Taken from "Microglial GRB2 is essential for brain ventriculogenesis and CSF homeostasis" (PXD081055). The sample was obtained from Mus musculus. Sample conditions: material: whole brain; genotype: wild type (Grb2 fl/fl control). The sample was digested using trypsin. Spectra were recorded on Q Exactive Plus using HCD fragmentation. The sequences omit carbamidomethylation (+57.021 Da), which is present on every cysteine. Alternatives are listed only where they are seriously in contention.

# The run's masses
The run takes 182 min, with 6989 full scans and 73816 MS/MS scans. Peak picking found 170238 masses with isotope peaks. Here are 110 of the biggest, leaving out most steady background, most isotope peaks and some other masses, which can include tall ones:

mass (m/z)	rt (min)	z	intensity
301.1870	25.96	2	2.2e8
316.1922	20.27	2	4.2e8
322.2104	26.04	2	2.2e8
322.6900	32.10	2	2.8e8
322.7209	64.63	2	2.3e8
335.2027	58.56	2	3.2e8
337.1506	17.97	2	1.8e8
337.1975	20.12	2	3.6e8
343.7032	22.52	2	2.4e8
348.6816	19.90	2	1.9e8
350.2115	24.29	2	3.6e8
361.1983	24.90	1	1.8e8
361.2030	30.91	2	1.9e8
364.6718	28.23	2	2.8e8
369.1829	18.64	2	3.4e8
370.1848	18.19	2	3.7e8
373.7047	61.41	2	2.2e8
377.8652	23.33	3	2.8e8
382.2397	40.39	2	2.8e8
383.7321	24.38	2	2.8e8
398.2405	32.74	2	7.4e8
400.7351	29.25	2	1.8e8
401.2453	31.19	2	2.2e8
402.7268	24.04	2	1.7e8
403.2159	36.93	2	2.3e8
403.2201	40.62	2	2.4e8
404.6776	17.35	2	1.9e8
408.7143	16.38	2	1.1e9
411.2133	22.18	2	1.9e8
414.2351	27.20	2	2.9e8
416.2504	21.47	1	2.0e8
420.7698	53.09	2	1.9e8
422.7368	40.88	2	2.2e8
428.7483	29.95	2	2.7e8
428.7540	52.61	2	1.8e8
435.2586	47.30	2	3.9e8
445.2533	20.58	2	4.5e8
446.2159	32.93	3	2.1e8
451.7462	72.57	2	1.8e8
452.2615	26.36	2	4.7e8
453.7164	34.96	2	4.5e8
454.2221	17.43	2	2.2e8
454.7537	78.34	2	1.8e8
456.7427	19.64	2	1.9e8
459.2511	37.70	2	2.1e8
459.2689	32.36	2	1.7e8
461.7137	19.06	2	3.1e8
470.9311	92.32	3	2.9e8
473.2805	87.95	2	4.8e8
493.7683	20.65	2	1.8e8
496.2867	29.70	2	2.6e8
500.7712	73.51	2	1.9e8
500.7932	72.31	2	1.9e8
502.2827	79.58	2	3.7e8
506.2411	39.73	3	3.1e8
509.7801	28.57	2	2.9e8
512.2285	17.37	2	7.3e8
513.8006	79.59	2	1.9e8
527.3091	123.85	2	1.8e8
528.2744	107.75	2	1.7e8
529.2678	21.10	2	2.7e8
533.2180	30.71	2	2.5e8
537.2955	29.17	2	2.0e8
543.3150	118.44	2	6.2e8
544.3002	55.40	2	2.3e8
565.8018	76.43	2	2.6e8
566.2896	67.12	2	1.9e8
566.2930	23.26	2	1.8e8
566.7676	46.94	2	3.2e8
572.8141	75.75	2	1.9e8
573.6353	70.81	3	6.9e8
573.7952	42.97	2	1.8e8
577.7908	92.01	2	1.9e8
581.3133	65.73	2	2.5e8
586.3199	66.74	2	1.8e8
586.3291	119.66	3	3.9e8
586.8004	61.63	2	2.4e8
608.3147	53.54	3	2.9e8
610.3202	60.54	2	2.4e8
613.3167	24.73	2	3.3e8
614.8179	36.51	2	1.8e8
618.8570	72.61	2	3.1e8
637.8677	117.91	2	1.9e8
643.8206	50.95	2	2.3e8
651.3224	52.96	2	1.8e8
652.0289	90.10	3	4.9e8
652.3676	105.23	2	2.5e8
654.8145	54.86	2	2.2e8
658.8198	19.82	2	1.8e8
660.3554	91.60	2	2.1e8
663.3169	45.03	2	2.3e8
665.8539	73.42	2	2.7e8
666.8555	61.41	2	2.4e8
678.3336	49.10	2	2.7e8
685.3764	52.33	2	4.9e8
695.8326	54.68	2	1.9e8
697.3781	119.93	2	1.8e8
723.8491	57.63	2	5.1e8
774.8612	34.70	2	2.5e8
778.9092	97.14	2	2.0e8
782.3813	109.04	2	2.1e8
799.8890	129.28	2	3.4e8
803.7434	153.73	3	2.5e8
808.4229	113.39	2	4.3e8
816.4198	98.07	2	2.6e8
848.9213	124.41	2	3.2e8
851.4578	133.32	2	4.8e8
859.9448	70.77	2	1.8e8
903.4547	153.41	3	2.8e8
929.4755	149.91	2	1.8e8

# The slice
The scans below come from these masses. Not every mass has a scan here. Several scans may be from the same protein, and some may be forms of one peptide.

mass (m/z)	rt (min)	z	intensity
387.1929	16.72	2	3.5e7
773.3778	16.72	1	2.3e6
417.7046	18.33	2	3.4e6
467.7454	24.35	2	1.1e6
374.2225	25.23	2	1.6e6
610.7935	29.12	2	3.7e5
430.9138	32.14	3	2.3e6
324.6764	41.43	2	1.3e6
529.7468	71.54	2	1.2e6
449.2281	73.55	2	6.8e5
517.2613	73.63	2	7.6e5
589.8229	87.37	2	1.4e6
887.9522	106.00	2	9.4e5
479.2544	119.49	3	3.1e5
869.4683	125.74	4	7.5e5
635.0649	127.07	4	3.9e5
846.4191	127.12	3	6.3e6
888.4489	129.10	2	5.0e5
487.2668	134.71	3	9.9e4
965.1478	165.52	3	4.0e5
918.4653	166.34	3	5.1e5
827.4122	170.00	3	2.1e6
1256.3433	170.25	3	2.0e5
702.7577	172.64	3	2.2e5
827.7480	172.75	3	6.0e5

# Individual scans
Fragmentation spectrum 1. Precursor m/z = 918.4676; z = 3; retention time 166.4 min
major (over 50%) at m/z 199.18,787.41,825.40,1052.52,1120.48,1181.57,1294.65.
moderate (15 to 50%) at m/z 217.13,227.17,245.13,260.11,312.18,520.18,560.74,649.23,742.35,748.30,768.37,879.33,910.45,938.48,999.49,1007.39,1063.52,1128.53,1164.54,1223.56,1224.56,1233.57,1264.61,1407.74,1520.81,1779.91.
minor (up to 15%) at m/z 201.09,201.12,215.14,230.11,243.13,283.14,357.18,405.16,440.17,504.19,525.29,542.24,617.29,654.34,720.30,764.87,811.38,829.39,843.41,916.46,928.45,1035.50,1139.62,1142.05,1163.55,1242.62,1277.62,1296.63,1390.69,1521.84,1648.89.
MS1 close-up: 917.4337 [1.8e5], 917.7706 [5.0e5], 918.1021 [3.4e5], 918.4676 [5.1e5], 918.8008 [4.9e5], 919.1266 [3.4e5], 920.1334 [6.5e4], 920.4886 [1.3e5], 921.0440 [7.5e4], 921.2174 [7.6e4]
Likeliest peptide: ILPFCDEVMQLLLENLGNENVHR
Assignment confidence: 99%
Protein: Importin subunit beta-1 (Kpnb1, P70168)
Labelled peaks:
y7: 825.40
y11: 1294.65
y10: 1181.57
y9: 1052.52
a2: 199.18
PFCDEV internal: 748.30
PF-CO internal: 217.13
y12: 1407.74
y8: 938.48
b2: 227.17
PFCDE internal: 649.23
b10: 1233.57
y2: 312.18
PF internal: 245.13
PFCD internal: 520.18
y13: 1520.81
y10-NH3: 1164.54
y6: 768.37
y15: 1779.91
MQ internal: 260.11
y4: 525.29
y14: 1648.89
PFC internal: 405.16
LE internal: 243.13
y5: 654.34
y11-NH3: 1277.62
y10-H2O: 1163.55
y19^2: 1142.05
y12-NH3: 1390.69
LE-CO internal: 215.14
y9-NH3: 1035.50
LEN internal: 357.18

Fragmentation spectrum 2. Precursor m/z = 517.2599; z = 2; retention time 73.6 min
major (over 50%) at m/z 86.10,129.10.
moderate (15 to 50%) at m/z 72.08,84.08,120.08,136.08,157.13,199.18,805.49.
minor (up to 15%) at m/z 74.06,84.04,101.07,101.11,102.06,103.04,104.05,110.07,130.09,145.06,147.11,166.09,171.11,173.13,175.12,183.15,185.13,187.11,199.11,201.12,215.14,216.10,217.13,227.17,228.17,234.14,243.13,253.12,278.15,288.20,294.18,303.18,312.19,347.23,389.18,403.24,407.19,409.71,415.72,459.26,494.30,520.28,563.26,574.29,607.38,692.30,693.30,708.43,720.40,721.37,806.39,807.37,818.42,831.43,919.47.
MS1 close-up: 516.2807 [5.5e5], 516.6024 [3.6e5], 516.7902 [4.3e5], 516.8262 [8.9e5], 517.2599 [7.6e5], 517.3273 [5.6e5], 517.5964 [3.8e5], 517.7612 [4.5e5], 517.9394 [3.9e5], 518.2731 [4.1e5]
Likeliest peptide: SGAPFWSGPK
Assignment confidence: 75%
Protein: Ubiquitin-like modifier-activating enzyme 1 (Uba1, Q02053), if the peptide is right
Labelled peaks:
y1-H2O: 129.10
imm K-NH3: 84.08
imm F: 120.08
y1: 147.11
b2: 145.06
y1-NH3: 130.09
y7^2: 409.71
y7: 818.42
b3: 216.10
y5: 574.29
imm K: 101.11

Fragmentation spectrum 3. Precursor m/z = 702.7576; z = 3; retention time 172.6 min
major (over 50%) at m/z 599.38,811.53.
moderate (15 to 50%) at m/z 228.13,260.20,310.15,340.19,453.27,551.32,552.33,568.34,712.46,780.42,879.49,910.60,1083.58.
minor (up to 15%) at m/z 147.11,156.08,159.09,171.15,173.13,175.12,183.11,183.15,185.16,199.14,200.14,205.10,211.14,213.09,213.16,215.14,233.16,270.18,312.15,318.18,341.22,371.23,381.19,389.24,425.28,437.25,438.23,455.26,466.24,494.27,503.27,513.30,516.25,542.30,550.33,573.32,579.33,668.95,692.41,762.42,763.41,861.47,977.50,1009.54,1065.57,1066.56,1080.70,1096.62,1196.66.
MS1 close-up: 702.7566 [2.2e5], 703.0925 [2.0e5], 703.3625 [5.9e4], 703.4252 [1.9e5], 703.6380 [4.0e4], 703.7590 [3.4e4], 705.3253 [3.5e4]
Likeliest peptide: QVLNLPDVFGLVVLPLELK
Assignment confidence: 99%
Protein: F-box only protein 7 (Fbxo7, Q3U7U3)
Labelled peaks:
y5: 599.38
y7: 811.53
y6: 712.46
PLE internal: 340.19
y8: 910.60
b10: 1083.58
b5-NH3: 551.32
b8: 879.49
LPLE internal: 453.27
b2: 228.13
b5: 568.34
b7: 780.42
y2: 260.20
y10: 1080.70
y3-H2O: 371.23
LP internal: 211.14
a2: 200.14
LP-CO internal: 183.15
b10-NH3: 1066.56
VL-CO internal: 185.16
b10-H2O: 1065.57
b5-H2O: 550.33
PD internal: 213.09
y3: 389.24
b7-H2O: 762.42
b11: 1196.66
b4-NH3: 438.23
GLV internal: 270.18
y1: 147.11
PDV internal: 312.15
VL internal: 213.16
b4: 455.26
VV internal: 199.14
VV-CO internal: 171.15
FG internal: 205.10
b4-H2O: 437.25
FGL internal: 318.18
b3: 341.22
b9-NH3: 1009.54
PDVFG internal: 516.25

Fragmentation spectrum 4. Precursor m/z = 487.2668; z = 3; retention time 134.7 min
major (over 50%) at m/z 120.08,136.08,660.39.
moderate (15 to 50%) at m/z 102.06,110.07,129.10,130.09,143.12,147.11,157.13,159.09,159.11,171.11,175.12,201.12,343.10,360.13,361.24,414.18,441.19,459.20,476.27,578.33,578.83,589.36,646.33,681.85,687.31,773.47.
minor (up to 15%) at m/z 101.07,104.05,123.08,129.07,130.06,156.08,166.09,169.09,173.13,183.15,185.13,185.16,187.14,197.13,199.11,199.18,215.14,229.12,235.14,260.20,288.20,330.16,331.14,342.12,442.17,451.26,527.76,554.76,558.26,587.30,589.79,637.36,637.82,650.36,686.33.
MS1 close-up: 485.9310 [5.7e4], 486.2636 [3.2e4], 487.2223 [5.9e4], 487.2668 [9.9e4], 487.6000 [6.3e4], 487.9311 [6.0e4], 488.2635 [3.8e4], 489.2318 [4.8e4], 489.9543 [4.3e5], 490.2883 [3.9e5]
Likeliest peptide: QCAVVELALDTIK
Assignment confidence: 95%
Next best: QCAVLDLALDTIK [5%]
Protein: Protein unc-13 homolog A (Unc13a, Q4KUS2)
Labelled peaks (best match):
y6: 660.39
y1-H2O: 129.10
y5: 589.36
y4: 476.27
b4: 459.20
b3-NH3: 343.10
imm E: 102.06
b6: 687.31
y1: 147.11
y1-NH3: 130.09
b3: 360.13
y7: 773.47
b4-H2O: 441.19
y3: 361.24
b4-NH3: 442.17
b3-H2O: 342.12
LDT internal: 330.16
y2: 260.20
b5: 558.26
CAV internal: 331.14
a1: 101.07

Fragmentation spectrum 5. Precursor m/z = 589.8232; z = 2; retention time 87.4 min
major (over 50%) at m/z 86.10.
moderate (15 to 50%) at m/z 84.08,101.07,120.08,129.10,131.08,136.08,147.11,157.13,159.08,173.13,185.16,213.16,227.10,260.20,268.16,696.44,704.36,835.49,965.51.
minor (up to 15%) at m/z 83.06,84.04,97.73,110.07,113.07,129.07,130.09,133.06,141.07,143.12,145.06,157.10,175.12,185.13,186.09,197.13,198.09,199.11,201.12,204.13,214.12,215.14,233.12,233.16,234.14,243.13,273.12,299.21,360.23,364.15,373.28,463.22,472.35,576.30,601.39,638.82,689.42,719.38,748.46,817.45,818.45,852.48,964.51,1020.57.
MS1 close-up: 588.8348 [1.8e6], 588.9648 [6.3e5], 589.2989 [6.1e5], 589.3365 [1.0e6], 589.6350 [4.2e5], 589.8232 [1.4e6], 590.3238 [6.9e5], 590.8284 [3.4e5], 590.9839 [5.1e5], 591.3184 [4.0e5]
Likeliest peptide: ASGQSFEVILK
Assignment confidence: 99%
Protein: Stathmin-3 (Stmn3, O70166)
Labelled peaks:
imm L/I: 86.10
imm F: 120.08
y1-H2O: 129.10
y7: 835.49
y1: 147.11
b2: 159.08
y2: 260.20
imm Q: 101.07
imm K-NH3: 84.08
a2: 131.08
SFEV internal: 463.22
y6: 748.46
y1-NH3: 130.09
y3: 373.28
imm E-H2O: 84.04
y5: 601.39
y9: 1020.57
y4: 472.35
SFE internal: 364.15
b3-H2O: 198.09
SGQ internal: 273.12
b2-H2O: 141.07

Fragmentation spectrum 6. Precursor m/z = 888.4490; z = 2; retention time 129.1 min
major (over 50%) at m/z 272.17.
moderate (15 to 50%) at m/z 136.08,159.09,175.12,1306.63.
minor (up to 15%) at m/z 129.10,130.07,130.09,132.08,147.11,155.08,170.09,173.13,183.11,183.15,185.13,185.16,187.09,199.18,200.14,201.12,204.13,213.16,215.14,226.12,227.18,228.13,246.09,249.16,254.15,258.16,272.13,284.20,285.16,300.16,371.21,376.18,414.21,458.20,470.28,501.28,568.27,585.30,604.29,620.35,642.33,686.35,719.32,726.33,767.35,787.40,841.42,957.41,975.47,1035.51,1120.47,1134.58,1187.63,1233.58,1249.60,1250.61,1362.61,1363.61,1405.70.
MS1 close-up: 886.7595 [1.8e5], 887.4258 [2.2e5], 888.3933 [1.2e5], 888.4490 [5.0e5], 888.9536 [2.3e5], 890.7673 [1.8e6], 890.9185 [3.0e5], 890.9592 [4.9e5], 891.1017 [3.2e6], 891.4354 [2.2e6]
Likeliest peptide: LAWVGDVFTTTPTDPR
Assignment confidence: 99%
Protein: Protein PRRC2A (Prrc2a, Q7TSC1)
Labelled peaks:
y2: 272.17
imm W: 159.09
y12: 1306.63
y1: 175.12
y9: 1035.51
b3: 371.21
y5: 585.30
y13: 1405.70
y11 M+1: 1250.61
y7: 787.40
y11: 1249.60
b6: 642.33
y10: 1134.58
y6: 686.35
AWVG internal: 414.21
TTP internal: 300.16
b2: 185.13
b4: 470.28
VGD internal: 272.13
y5-NH3: 568.27
WVGD internal: 458.20

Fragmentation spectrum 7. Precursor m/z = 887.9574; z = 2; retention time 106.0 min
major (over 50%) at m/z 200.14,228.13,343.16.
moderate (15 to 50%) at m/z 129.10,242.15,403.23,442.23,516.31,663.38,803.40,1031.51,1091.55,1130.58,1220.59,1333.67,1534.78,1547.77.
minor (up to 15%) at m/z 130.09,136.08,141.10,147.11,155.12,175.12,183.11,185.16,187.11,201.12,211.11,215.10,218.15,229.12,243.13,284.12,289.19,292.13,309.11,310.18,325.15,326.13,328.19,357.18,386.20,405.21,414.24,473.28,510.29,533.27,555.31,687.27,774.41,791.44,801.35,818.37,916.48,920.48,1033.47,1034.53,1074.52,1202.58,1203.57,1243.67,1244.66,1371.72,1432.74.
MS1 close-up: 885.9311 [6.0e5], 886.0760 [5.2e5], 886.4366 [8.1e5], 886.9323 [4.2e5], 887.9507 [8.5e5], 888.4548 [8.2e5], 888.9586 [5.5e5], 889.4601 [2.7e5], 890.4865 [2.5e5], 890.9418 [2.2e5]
Likeliest peptide: no peptide assigned

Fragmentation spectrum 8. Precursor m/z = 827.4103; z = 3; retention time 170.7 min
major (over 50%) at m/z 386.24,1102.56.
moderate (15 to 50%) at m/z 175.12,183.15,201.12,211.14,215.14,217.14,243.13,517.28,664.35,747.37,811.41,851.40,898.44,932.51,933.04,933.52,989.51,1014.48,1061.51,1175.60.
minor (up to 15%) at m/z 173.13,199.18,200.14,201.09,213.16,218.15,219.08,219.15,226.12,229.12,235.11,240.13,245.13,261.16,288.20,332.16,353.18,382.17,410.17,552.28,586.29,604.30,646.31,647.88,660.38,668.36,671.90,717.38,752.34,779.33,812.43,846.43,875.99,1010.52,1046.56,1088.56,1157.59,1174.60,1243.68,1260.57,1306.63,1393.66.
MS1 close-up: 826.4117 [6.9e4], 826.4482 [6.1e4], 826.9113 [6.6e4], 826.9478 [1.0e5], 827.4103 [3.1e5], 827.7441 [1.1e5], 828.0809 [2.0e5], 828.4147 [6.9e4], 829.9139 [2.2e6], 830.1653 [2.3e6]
Likeliest peptide: LEITM(+15.99)LSQGVSMLYSFFMPAAK
Assignment confidence: 99%
Protein: Ubiquitin-like modifier-activating enzyme 1 (Uba1, Q02053)
Labelled peaks:
y4: 386.24
y8: 898.44
y9: 1061.51
y7: 811.41
y6: 664.35
b2: 243.13
y5: 517.28
a2: 215.14
y2-NH3: 201.12
ML-CO internal: 217.14
b11: 1175.60
PAA internal: 240.13
b11-H2O: 1157.59
b6: 717.38
b5: 604.30
y10: 1174.60
y2: 218.15
y2-H2O: 200.14
SF internal: 235.11
b10: 1088.56
SFF internal: 382.17
b5-H2O: 586.29
ML internal: 245.13
b12: 1306.63
SM internal: 219.08

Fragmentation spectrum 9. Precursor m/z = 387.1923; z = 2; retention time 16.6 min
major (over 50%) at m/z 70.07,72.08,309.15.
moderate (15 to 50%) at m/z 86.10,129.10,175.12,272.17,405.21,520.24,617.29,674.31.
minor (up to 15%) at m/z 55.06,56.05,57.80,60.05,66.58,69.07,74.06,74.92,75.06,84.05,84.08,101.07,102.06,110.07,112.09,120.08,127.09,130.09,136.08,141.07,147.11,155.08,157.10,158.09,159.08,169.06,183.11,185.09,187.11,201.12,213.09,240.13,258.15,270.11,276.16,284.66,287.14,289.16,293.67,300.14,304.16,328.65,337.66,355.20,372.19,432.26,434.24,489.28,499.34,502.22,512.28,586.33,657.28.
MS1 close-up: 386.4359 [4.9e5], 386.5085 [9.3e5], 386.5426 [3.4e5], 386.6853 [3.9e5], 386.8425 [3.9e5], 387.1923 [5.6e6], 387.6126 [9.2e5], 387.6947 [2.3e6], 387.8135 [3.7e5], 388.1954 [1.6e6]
Likeliest peptide: VGPDTER
Assignment confidence: 99%
Protein: Ubiquitin-like modifier-activating enzyme 1 (Uba1, Q02053)
Labelled peaks:
imm V: 72.08
imm P: 70.07
y5^2: 309.15
y4: 520.24
y6: 674.31
y3: 405.21
a2: 129.10
y1: 175.12
y5: 617.29
GP-CO internal: 127.09
b2: 157.10
y6^2: 337.66
GP internal: 155.08
y5-H2O^2: 300.14
PD internal: 213.09
PD-CO internal: 185.09
imm E-H2O: 84.05
imm E: 102.06
imm T: 74.06
y4-H2O: 502.22
y6-H2O^2: 328.65
GPD internal: 270.11
y2: 304.16
y6-NH3: 657.28
imm R-NH3: 112.09
y1-NH3: 158.09
y2-NH3: 287.14

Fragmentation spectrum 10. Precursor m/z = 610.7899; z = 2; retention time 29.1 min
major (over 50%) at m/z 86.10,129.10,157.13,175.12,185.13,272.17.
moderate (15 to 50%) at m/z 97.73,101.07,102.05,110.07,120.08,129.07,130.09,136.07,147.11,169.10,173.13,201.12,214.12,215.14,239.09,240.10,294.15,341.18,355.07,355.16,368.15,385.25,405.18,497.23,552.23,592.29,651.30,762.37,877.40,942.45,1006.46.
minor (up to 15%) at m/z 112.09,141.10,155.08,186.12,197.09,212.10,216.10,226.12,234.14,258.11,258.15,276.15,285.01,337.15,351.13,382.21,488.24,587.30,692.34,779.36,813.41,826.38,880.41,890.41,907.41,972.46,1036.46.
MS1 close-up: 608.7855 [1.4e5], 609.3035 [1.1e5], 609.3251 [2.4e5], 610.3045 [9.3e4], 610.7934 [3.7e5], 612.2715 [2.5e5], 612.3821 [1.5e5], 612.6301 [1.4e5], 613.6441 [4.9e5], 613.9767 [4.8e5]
Likeliest peptide: ALEQQVEEM(+15.99)K
Assignment confidence: 85%
Protein: Myosin-9 (Myh9, Q8VDD5)
Labelled peaks:
y1-H2O: 129.10
a2: 157.13
imm L/I: 86.10
b2: 185.13
y1: 147.11
imm Q: 101.07
y4: 552.23
imm E: 102.05
y1-NH3: 130.09
y5: 651.30
y2: 294.15
y3-H2O: 405.18
y8: 1036.46
y5-CH4SO: 587.30
y4-CH4SO: 488.24
y6: 779.36
y7: 907.41
y8-CH4SO: 972.46

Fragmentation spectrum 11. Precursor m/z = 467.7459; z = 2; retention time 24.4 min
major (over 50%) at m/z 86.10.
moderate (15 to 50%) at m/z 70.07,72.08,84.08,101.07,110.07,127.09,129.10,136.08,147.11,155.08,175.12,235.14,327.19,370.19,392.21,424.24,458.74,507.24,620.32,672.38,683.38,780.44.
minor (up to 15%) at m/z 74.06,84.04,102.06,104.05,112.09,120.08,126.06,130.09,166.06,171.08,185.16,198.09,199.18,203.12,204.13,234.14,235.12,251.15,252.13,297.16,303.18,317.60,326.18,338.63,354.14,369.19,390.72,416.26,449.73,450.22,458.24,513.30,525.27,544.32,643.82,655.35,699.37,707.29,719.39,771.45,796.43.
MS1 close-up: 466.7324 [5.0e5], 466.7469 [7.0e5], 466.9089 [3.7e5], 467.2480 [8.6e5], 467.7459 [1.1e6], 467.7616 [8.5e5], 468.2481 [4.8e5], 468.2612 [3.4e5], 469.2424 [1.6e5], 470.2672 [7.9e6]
Likeliest peptide: QSVLDGTSK
Assignment confidence: 99%
Protein: Protein unc-13 homolog A (Unc13a, Q4KUS2) (or a close relative)
Labelled peaks:
imm L/I: 86.10
imm V: 72.08
y1-H2O: 129.10
parent-H2O^2: 458.74
y5: 507.24
y6: 620.32
imm K-NH3: 84.08
y4: 392.21
y1: 147.11
a1: 101.07
imm Q-NH3: 84.04
y2: 234.14
y1-NH3: 130.09
b2-H2O: 198.09
y7: 719.39
b5-H2O: 525.27
b3-H2O: 297.16
imm T: 74.06

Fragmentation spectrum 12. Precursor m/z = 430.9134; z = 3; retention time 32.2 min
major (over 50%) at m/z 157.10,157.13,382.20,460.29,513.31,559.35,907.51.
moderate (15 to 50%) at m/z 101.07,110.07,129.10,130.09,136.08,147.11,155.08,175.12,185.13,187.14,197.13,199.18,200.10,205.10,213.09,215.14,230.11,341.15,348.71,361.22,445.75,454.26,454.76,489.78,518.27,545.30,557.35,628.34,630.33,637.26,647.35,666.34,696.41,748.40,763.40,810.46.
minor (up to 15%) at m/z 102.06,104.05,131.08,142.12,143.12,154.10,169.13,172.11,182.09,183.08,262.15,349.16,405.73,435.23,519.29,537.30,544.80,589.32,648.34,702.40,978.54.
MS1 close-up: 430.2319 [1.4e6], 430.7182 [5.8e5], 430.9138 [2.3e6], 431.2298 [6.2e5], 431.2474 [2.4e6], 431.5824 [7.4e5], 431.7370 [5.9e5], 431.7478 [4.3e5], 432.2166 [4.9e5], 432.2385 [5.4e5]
Likeliest peptide: LAQAPNHVVVSR
Assignment confidence: 99%
Protein: Serotransferrin (Tf, Q921I1)
Labelled peaks:
y4: 460.29
a2: 157.13
y8: 907.51
y5: 559.35
y1: 175.12
imm H: 110.07
imm Q: 101.07
y10-NH3^2: 545.30
b2: 185.13
y6: 696.41
y8-NH3^2: 445.75
y9^2: 489.78
y6^2: 348.71
y3: 361.22
y7: 810.46
y3-H2O^2: 172.11
y10-H2O^2: 544.80
y11^2: 589.32
y9: 978.54
y7^2: 405.73
y2: 262.15
PNH internal: 349.16

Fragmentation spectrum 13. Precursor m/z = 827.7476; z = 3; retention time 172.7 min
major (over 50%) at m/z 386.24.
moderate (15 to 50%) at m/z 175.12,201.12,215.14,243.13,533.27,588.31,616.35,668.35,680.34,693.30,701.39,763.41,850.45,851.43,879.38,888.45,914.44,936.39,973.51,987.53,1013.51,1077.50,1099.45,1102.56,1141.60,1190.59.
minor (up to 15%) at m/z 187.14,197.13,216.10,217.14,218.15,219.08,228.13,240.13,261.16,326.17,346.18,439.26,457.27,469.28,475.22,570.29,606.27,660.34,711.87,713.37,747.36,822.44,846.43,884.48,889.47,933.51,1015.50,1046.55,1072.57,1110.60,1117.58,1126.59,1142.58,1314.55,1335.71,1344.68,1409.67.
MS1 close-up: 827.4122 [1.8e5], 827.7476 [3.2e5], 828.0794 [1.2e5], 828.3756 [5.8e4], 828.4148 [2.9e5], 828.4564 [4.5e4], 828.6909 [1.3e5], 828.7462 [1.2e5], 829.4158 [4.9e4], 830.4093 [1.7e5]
Likeliest peptide: LEITMLSQGVSMLYSFFM(+15.99)PAAK via the M+1 peak
Assignment confidence: 99%
Protein: Ubiquitin-like modifier-activating enzyme 1 (Uba1, Q02053)
Labelled peaks:
y4: 386.24
y8: 914.44
b2: 243.13
a2: 215.14
y9-CH4SO: 1013.51
y9: 1077.50
y6: 680.34
y8-CH4SO: 850.45
y7-CH4SO: 763.41
y6-CH4SO: 616.35
y5: 533.27
y2-NH3: 201.12
b9: 973.51
b11-H2O: 1141.60
b5: 588.31
b6: 701.39
y10: 1190.59
y10-CH4SO: 1126.59
SQ internal: 216.10
b5-H2O: 570.29
PAA internal: 240.13
ITM internal: 346.18
y5-CH4SO: 469.28
b4: 457.27
EITM internal: 475.22
b11-NH3: 1142.58
b4-H2O: 439.26
y2: 218.15
SM internal: 219.08
b10: 1072.57

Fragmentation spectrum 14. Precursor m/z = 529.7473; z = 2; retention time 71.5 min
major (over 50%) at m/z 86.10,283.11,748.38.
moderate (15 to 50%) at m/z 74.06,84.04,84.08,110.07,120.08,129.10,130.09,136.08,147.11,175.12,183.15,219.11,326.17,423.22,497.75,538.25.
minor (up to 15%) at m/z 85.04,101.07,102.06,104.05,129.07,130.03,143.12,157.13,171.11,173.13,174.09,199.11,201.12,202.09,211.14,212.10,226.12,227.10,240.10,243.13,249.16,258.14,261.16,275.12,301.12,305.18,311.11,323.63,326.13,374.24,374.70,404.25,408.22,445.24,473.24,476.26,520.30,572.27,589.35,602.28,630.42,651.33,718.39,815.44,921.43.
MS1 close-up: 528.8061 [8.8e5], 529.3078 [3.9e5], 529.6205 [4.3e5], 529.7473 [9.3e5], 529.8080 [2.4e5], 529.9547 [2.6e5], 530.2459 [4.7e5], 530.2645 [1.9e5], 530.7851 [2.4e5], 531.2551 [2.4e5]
Likeliest peptide: M(+15.99)YPIDFEK
Assignment confidence: 99%
Protein: Ubiquitin-like modifier-activating enzyme 1 (Uba1, Q02053) (or a close relative)
Labelled peaks:
a2: 283.11
imm L/I: 86.10
y6: 748.38
y1-H2O: 129.10
imm Y: 136.08
y1: 147.11
imm K-NH3: 84.08
y5^2: 326.17
imm F: 120.08
imm E-H2O: 84.04
y1-NH3: 130.09
y4: 538.25
PI-CO internal: 183.15
y3: 423.22
parent-CH4SO^2: 497.75
imm E: 102.06
y6^2: 374.70
PIDFE internal: 602.28
PI internal: 211.14
PIDF internal: 473.24
y5: 651.33
y2-H2O: 258.14
imm M: 104.05
b5-CH4SO: 572.27
b2: 311.11

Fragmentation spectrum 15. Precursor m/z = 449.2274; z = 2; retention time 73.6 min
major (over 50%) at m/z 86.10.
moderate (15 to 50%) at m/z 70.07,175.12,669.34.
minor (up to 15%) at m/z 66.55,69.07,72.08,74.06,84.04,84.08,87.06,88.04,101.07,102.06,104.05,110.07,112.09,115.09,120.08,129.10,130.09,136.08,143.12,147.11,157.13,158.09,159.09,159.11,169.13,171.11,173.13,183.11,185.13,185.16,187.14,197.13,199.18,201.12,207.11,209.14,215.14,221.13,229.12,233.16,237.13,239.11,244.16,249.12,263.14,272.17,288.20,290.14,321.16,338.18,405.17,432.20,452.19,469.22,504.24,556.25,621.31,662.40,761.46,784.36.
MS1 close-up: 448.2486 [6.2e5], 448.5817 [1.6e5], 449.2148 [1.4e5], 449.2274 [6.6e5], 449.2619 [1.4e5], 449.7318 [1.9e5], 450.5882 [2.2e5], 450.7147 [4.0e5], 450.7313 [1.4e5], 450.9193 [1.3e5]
Likeliest peptide: IDLSMYR
Assignment confidence: 99%
Protein: Protein unc-13 homolog A (Unc13a, Q4KUS2)
Labelled peaks:
imm L/I: 86.10
y5: 669.34
y1: 175.12
y6: 784.36
y4: 556.25
a2: 201.12
imm Y: 136.08
b2: 229.12
y3: 469.22
imm M: 104.05
y2-NH3: 321.16
y1-NH3: 158.09
imm D: 88.04
imm R-NH3: 112.09
y2: 338.18
y3-NH3: 452.19

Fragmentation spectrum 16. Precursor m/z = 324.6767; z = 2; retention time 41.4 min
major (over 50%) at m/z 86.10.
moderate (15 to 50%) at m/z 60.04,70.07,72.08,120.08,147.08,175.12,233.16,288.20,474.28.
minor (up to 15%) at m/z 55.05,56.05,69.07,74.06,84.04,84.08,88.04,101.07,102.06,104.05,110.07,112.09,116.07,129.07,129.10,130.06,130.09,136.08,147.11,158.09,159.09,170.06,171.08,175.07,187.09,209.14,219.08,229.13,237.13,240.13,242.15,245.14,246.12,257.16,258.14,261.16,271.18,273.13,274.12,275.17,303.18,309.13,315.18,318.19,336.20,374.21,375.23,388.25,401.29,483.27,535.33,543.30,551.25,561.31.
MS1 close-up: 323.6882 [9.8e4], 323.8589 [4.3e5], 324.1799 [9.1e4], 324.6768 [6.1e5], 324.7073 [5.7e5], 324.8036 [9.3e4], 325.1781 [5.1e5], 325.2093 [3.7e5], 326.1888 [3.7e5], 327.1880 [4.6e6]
Likeliest peptide: SSGGRGK
Assignment confidence: 30%
Protein: Olfactory receptor (Or9i14, Q8VG65), if the peptide is right
Labelled peaks:
y5: 474.28
a2: 147.08
a1: 60.04
y1-H2O: 129.10
imm K-NH3: 84.08
y1: 147.11
b2: 175.07
y6: 561.31
y5-NH3^2: 229.13
y1-NH3: 130.09
imm R-NH3: 112.09
y6-H2O: 543.30

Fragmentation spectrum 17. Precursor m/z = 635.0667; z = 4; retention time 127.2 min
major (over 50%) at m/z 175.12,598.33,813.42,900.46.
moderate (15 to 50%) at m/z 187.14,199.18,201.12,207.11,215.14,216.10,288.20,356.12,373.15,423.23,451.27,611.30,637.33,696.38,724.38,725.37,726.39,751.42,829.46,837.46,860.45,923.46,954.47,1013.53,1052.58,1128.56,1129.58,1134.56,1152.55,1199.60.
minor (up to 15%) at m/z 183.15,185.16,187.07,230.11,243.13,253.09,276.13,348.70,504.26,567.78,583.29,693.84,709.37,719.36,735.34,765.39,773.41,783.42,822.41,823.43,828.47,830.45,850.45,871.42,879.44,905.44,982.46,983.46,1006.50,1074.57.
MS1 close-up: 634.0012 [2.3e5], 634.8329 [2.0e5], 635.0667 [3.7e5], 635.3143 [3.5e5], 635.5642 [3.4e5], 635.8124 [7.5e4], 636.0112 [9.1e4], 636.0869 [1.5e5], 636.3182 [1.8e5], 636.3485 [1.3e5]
Likeliest peptide: AVTLHDQGTTQWADLSSQFYLR
Assignment confidence: 99%
Protein: Ubiquitin-like modifier-activating enzyme 1 (Uba1, Q02053)
Labelled peaks:
y7: 900.46
y4: 598.33
y1: 175.12
y6: 813.42
VT internal: 201.12
y3: 451.27
y9: 1128.56
SQ internal: 216.10
y5: 726.39
TL-CO internal: 187.14
TL internal: 215.14
y2: 288.20
WAD internal: 373.15
b11-H2O: 1134.56
b11: 1152.55
y8: 1013.53
y10: 1199.60
b9: 923.46
b6: 637.33
b10-H2O: 1006.50
y5-NH3: 709.37
AD internal: 187.07
b9-H2O: 905.44
b7: 765.39
b8: 822.41
b11-H2O^2: 567.78
TQ internal: 230.11
QF internal: 276.13
HD internal: 253.09

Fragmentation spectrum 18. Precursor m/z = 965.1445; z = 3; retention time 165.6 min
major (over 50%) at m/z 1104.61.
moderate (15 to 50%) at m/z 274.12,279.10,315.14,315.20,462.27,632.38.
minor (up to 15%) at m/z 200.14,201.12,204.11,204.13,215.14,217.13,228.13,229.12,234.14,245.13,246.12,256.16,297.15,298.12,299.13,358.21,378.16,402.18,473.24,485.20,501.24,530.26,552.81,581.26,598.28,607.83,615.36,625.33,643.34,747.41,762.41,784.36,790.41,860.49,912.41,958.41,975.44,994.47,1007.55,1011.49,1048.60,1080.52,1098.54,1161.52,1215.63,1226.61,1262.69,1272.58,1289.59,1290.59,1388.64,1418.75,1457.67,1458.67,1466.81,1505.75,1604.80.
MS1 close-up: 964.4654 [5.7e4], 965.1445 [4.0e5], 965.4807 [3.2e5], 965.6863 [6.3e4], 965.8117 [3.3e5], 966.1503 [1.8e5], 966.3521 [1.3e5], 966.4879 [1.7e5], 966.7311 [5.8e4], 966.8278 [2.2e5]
Likeliest peptide: YDVPSNGELWQVSWQPFLDGIFPAK
Assignment confidence: 99%
Protein: Eukaryotic translation initiation factor 2A (Eif2a, Q8BJW6)
Labelled peaks:
y10: 1104.61
y3: 315.20
y4: 462.27
y6: 632.38
b2: 279.10
SW internal: 274.12
WQ internal: 315.14
y11-NH3: 1215.63
b9: 975.44
PSNGE internal: 485.20
y8: 860.49
y13: 1505.75
y7: 747.41
PFLD internal: 473.24
PF-CO internal: 217.13
PF internal: 245.13
PSNGEL internal: 598.28
SW-CO internal: 246.12
QV internal: 228.13
b3: 378.16
b11 M+1: 1290.59
y9: 1007.55
PFLDG internal: 530.26
b11: 1289.59
b10: 1161.52
y2-NH3: 201.12
y12: 1418.75
y6-NH3: 615.36
PFL internal: 358.21
y2-H2O: 200.14
PSN internal: 299.13
y11-H2O^2: 607.83
b13-NH3: 1458.67
y10^2: 552.81
LD internal: 229.12
b13-H2O: 1457.67
b12: 1388.64
b9-NH3: 958.41
SWQ internal: 402.18
WQVS internal: 501.24

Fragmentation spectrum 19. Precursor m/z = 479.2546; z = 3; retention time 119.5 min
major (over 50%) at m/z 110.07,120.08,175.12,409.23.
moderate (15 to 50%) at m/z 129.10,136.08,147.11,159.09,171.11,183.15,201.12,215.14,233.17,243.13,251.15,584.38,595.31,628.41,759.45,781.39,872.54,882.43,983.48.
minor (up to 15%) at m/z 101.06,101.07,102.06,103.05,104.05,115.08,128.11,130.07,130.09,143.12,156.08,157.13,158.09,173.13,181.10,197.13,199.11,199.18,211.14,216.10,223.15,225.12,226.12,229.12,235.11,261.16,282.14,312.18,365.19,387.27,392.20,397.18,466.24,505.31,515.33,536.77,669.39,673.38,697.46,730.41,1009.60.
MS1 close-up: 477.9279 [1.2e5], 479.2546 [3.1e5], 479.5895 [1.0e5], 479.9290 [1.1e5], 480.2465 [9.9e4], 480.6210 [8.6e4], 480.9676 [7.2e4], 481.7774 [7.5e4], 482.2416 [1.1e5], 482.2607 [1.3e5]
Likeliest peptide: ELIPTTWWPHR
Assignment confidence: 99%
Protein: E3 ubiquitin-protein ligase RNF123 (Rnf123, Q5XPI3)
Labelled peaks:
y3: 409.23
y1: 175.12
imm H: 110.07
a2: 215.14
imm W: 159.09
y4: 595.31
y6: 882.43
b2: 243.13
y5: 781.39
y7: 983.48
a1: 102.06
y1-NH3: 158.09
y2: 312.18
y3-NH3: 392.20
b2-H2O: 225.12

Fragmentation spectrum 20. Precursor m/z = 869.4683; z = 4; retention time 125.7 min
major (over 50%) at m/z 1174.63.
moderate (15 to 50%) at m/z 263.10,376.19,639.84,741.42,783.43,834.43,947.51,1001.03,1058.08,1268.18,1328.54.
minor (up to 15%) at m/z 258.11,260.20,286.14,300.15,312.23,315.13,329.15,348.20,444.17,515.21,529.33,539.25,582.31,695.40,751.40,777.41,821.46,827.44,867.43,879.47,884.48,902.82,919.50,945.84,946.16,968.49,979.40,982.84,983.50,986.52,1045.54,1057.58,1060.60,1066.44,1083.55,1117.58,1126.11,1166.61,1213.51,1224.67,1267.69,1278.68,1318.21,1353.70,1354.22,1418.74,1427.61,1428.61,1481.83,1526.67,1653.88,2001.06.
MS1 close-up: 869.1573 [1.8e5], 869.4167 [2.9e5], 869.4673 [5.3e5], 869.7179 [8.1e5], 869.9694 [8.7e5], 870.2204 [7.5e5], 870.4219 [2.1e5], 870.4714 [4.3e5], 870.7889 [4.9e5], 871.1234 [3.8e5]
Likeliest peptide: IIVDAQEATSVPHIYAIGDVAEGRPELTPTAIK
Assignment confidence: 90%
Protein: Thioredoxin reductase 2, mitochondrial (Txnrd2, Q9JLT4)
Labelled peaks:
y22^2: 1174.63
y19^2: 1001.03
y20^2 M+1: 1058.08
y22^3: 783.43
y14^2: 741.42
y24^2 M+1: 1268.18
y5: 529.33
y20^2: 1057.58
y16: 1653.88
y25^2: 1318.21
y16^2: 827.44
y18^2: 919.50
b28^3: 982.84
y31^3: 1083.55
y26^3: 902.82
b7-H2O: 751.40
VAE internal: 300.15
PHI internal: 348.20
y21-NH3^2: 1117.58
AQE internal: 329.15
VDA internal: 286.14
DAQ internal: 315.13
y19: 2001.06
y24^2: 1267.69
y21^2: 1126.11
y14: 1481.83
y2: 260.20
y27^3: 945.84
QE internal: 258.11
Probable co-eluting peptide: DFIYVSQDPKDQLLLGPTYATPK, 3+, precursor 870.46. Ions: b2 263.10, b3 376.19, b4 539.25, y7 777.41, y8 834.43, y9 947.51, y10 1060.60

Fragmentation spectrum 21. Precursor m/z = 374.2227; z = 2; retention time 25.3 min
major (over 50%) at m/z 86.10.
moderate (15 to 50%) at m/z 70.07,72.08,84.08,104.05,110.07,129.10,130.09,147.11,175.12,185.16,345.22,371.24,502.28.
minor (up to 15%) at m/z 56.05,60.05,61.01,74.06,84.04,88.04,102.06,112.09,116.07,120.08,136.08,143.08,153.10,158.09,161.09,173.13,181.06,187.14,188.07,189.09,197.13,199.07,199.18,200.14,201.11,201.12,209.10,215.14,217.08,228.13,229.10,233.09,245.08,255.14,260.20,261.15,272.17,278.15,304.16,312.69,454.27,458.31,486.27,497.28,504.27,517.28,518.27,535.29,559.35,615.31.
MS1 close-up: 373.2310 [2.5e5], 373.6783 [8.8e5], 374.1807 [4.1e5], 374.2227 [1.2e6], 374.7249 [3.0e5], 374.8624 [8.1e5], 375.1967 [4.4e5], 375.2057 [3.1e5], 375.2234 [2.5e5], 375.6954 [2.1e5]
Likeliest peptide: STTIAVR
Assignment confidence: 95%
Protein: Protein unc-13 homolog A (Unc13a, Q4KUS2)
Labelled peaks:
imm L/I: 86.10
imm V: 72.08
y1: 175.12
y3: 345.22
y5: 559.35
a1: 60.05
imm T: 74.06
y4: 458.31
a2: 161.09
y1-NH3: 158.09
b2: 189.09
imm R-NH3: 112.09

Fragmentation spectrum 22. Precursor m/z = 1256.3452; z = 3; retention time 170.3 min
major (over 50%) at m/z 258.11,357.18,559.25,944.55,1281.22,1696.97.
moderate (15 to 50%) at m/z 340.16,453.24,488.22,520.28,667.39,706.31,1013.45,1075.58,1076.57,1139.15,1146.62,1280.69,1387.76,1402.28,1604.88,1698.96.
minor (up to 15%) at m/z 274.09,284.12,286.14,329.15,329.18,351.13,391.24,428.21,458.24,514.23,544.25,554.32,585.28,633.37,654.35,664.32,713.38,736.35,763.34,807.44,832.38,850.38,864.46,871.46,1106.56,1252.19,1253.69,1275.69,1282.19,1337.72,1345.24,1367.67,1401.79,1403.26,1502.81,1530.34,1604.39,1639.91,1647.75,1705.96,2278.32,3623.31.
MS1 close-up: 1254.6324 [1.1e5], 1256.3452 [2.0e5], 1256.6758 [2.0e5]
Likeliest peptide: DAAVMAFGSILEGPEPNQLKPLVIQAMPTLIELMK via the M+2 peak
Assignment confidence: 99%
Protein: Importin subunit beta-1 (Kpnb1, P70168)
Labelled peaks:
y15: 1696.97
b3: 258.11
b6: 559.25
b4: 357.18
y8: 944.55
y12: 1387.76
y9: 1075.58
y25^2 M+1: 1402.28
y23^2: 1280.69
y10: 1146.62
b7: 706.31
b5: 488.22
PNQ internal: 340.16
b11: 1076.57
y20^2: 1139.15
y4: 520.28
PNQL internal: 453.24
y25^2: 1401.79
y22^2: 1252.19
PTLIE internal: 554.32
y24^2: 1345.24
y28^2: 1530.34
b8: 763.34
b9: 850.38
b9-H2O: 832.38
y5: 633.37
a4: 329.18
y3: 391.24
EGP internal: 284.12

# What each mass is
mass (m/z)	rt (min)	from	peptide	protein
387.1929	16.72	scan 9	VGPDTER	Uba1
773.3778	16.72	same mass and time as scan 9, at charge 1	VGPDTER	Uba1
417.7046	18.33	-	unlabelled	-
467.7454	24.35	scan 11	QSVLDGTSK	Unc13a (or a close relative)
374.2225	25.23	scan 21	STTIAVR	Unc13a
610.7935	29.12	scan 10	ALEQQVEEM(+15.99)K	Myh9
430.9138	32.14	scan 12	LAQAPNHVVVSR	Tf
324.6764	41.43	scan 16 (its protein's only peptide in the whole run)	SSGGRGK (only a guess)	Or9i14, if the peptide is right (rests on one peptide)
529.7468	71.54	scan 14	M(+15.99)YPIDFEK	Uba1 (or a close relative)
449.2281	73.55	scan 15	IDLSMYR	Unc13a
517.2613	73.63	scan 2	SGAPFWSGPK (uncertain)	Uba1, if the peptide is right
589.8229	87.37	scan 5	ASGQSFEVILK	Stmn3
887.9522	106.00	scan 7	unlabelled	-
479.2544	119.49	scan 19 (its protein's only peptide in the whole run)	ELIPTTWWPHR	Rnf123 (rests on one peptide)
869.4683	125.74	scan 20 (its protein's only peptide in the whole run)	IIVDAQEATSVPHIYAIGDVAEGRPELTPTAIK	Txnrd2 (rests on one peptide)
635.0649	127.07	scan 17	AVTLHDQGTTQWADLSSQFYLR	Uba1
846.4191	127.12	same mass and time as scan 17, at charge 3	AVTLHDQGTTQWADLSSQFYLR	Uba1
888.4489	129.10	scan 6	LAWVGDVFTTTPTDPR	Prrc2a
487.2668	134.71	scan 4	QCAVVELALDTIK	Unc13a
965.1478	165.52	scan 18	YDVPSNGELWQVSWQPFLDGIFPAK	Eif2a
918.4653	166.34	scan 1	ILPFCDEVMQLLLENLGNENVHR	Kpnb1
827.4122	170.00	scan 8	LEITM(+15.99)LSQGVSMLYSFFMPAAK	Uba1
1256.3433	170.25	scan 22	DAAVMAFGSILEGPEPNQLKPLVIQAMPTLIELMK via the M+2 peak	Kpnb1
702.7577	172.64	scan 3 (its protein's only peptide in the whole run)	QVLNLPDVFGLVVLPLELK	Fbxo7 (rests on one peptide)
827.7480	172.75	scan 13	LEITMLSQGVSMLYSFFM(+15.99)PAAK via the M+1 peak	Uba1

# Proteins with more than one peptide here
- Scans 1 and 22: 2 peptides of Importin subunit beta-1 (Kpnb1, P70168). These scans cover residues 384-418 and 685-707 of its 876 residues.
- Scans 4, 11, 15 and 21: 4 peptides of Protein unc-13 homolog A (Unc13a, Q4KUS2). These scans cover residues 33-39, 674-682, 955-961 and 1467-1479 of its 1712 residues. 1 of the peptides could also come from a close relative.
- Scans 8, 9, 13, 14 and 17: 4 peptides of Ubiquitin-like modifier-activating enzyme 1 (Uba1, Q02053). These scans cover residues 98-119, 552-558, 844-851 and 985-1006 of its 1058 residues. 1 of the peptides could also come from a close relative. Scan 2 may belong here too.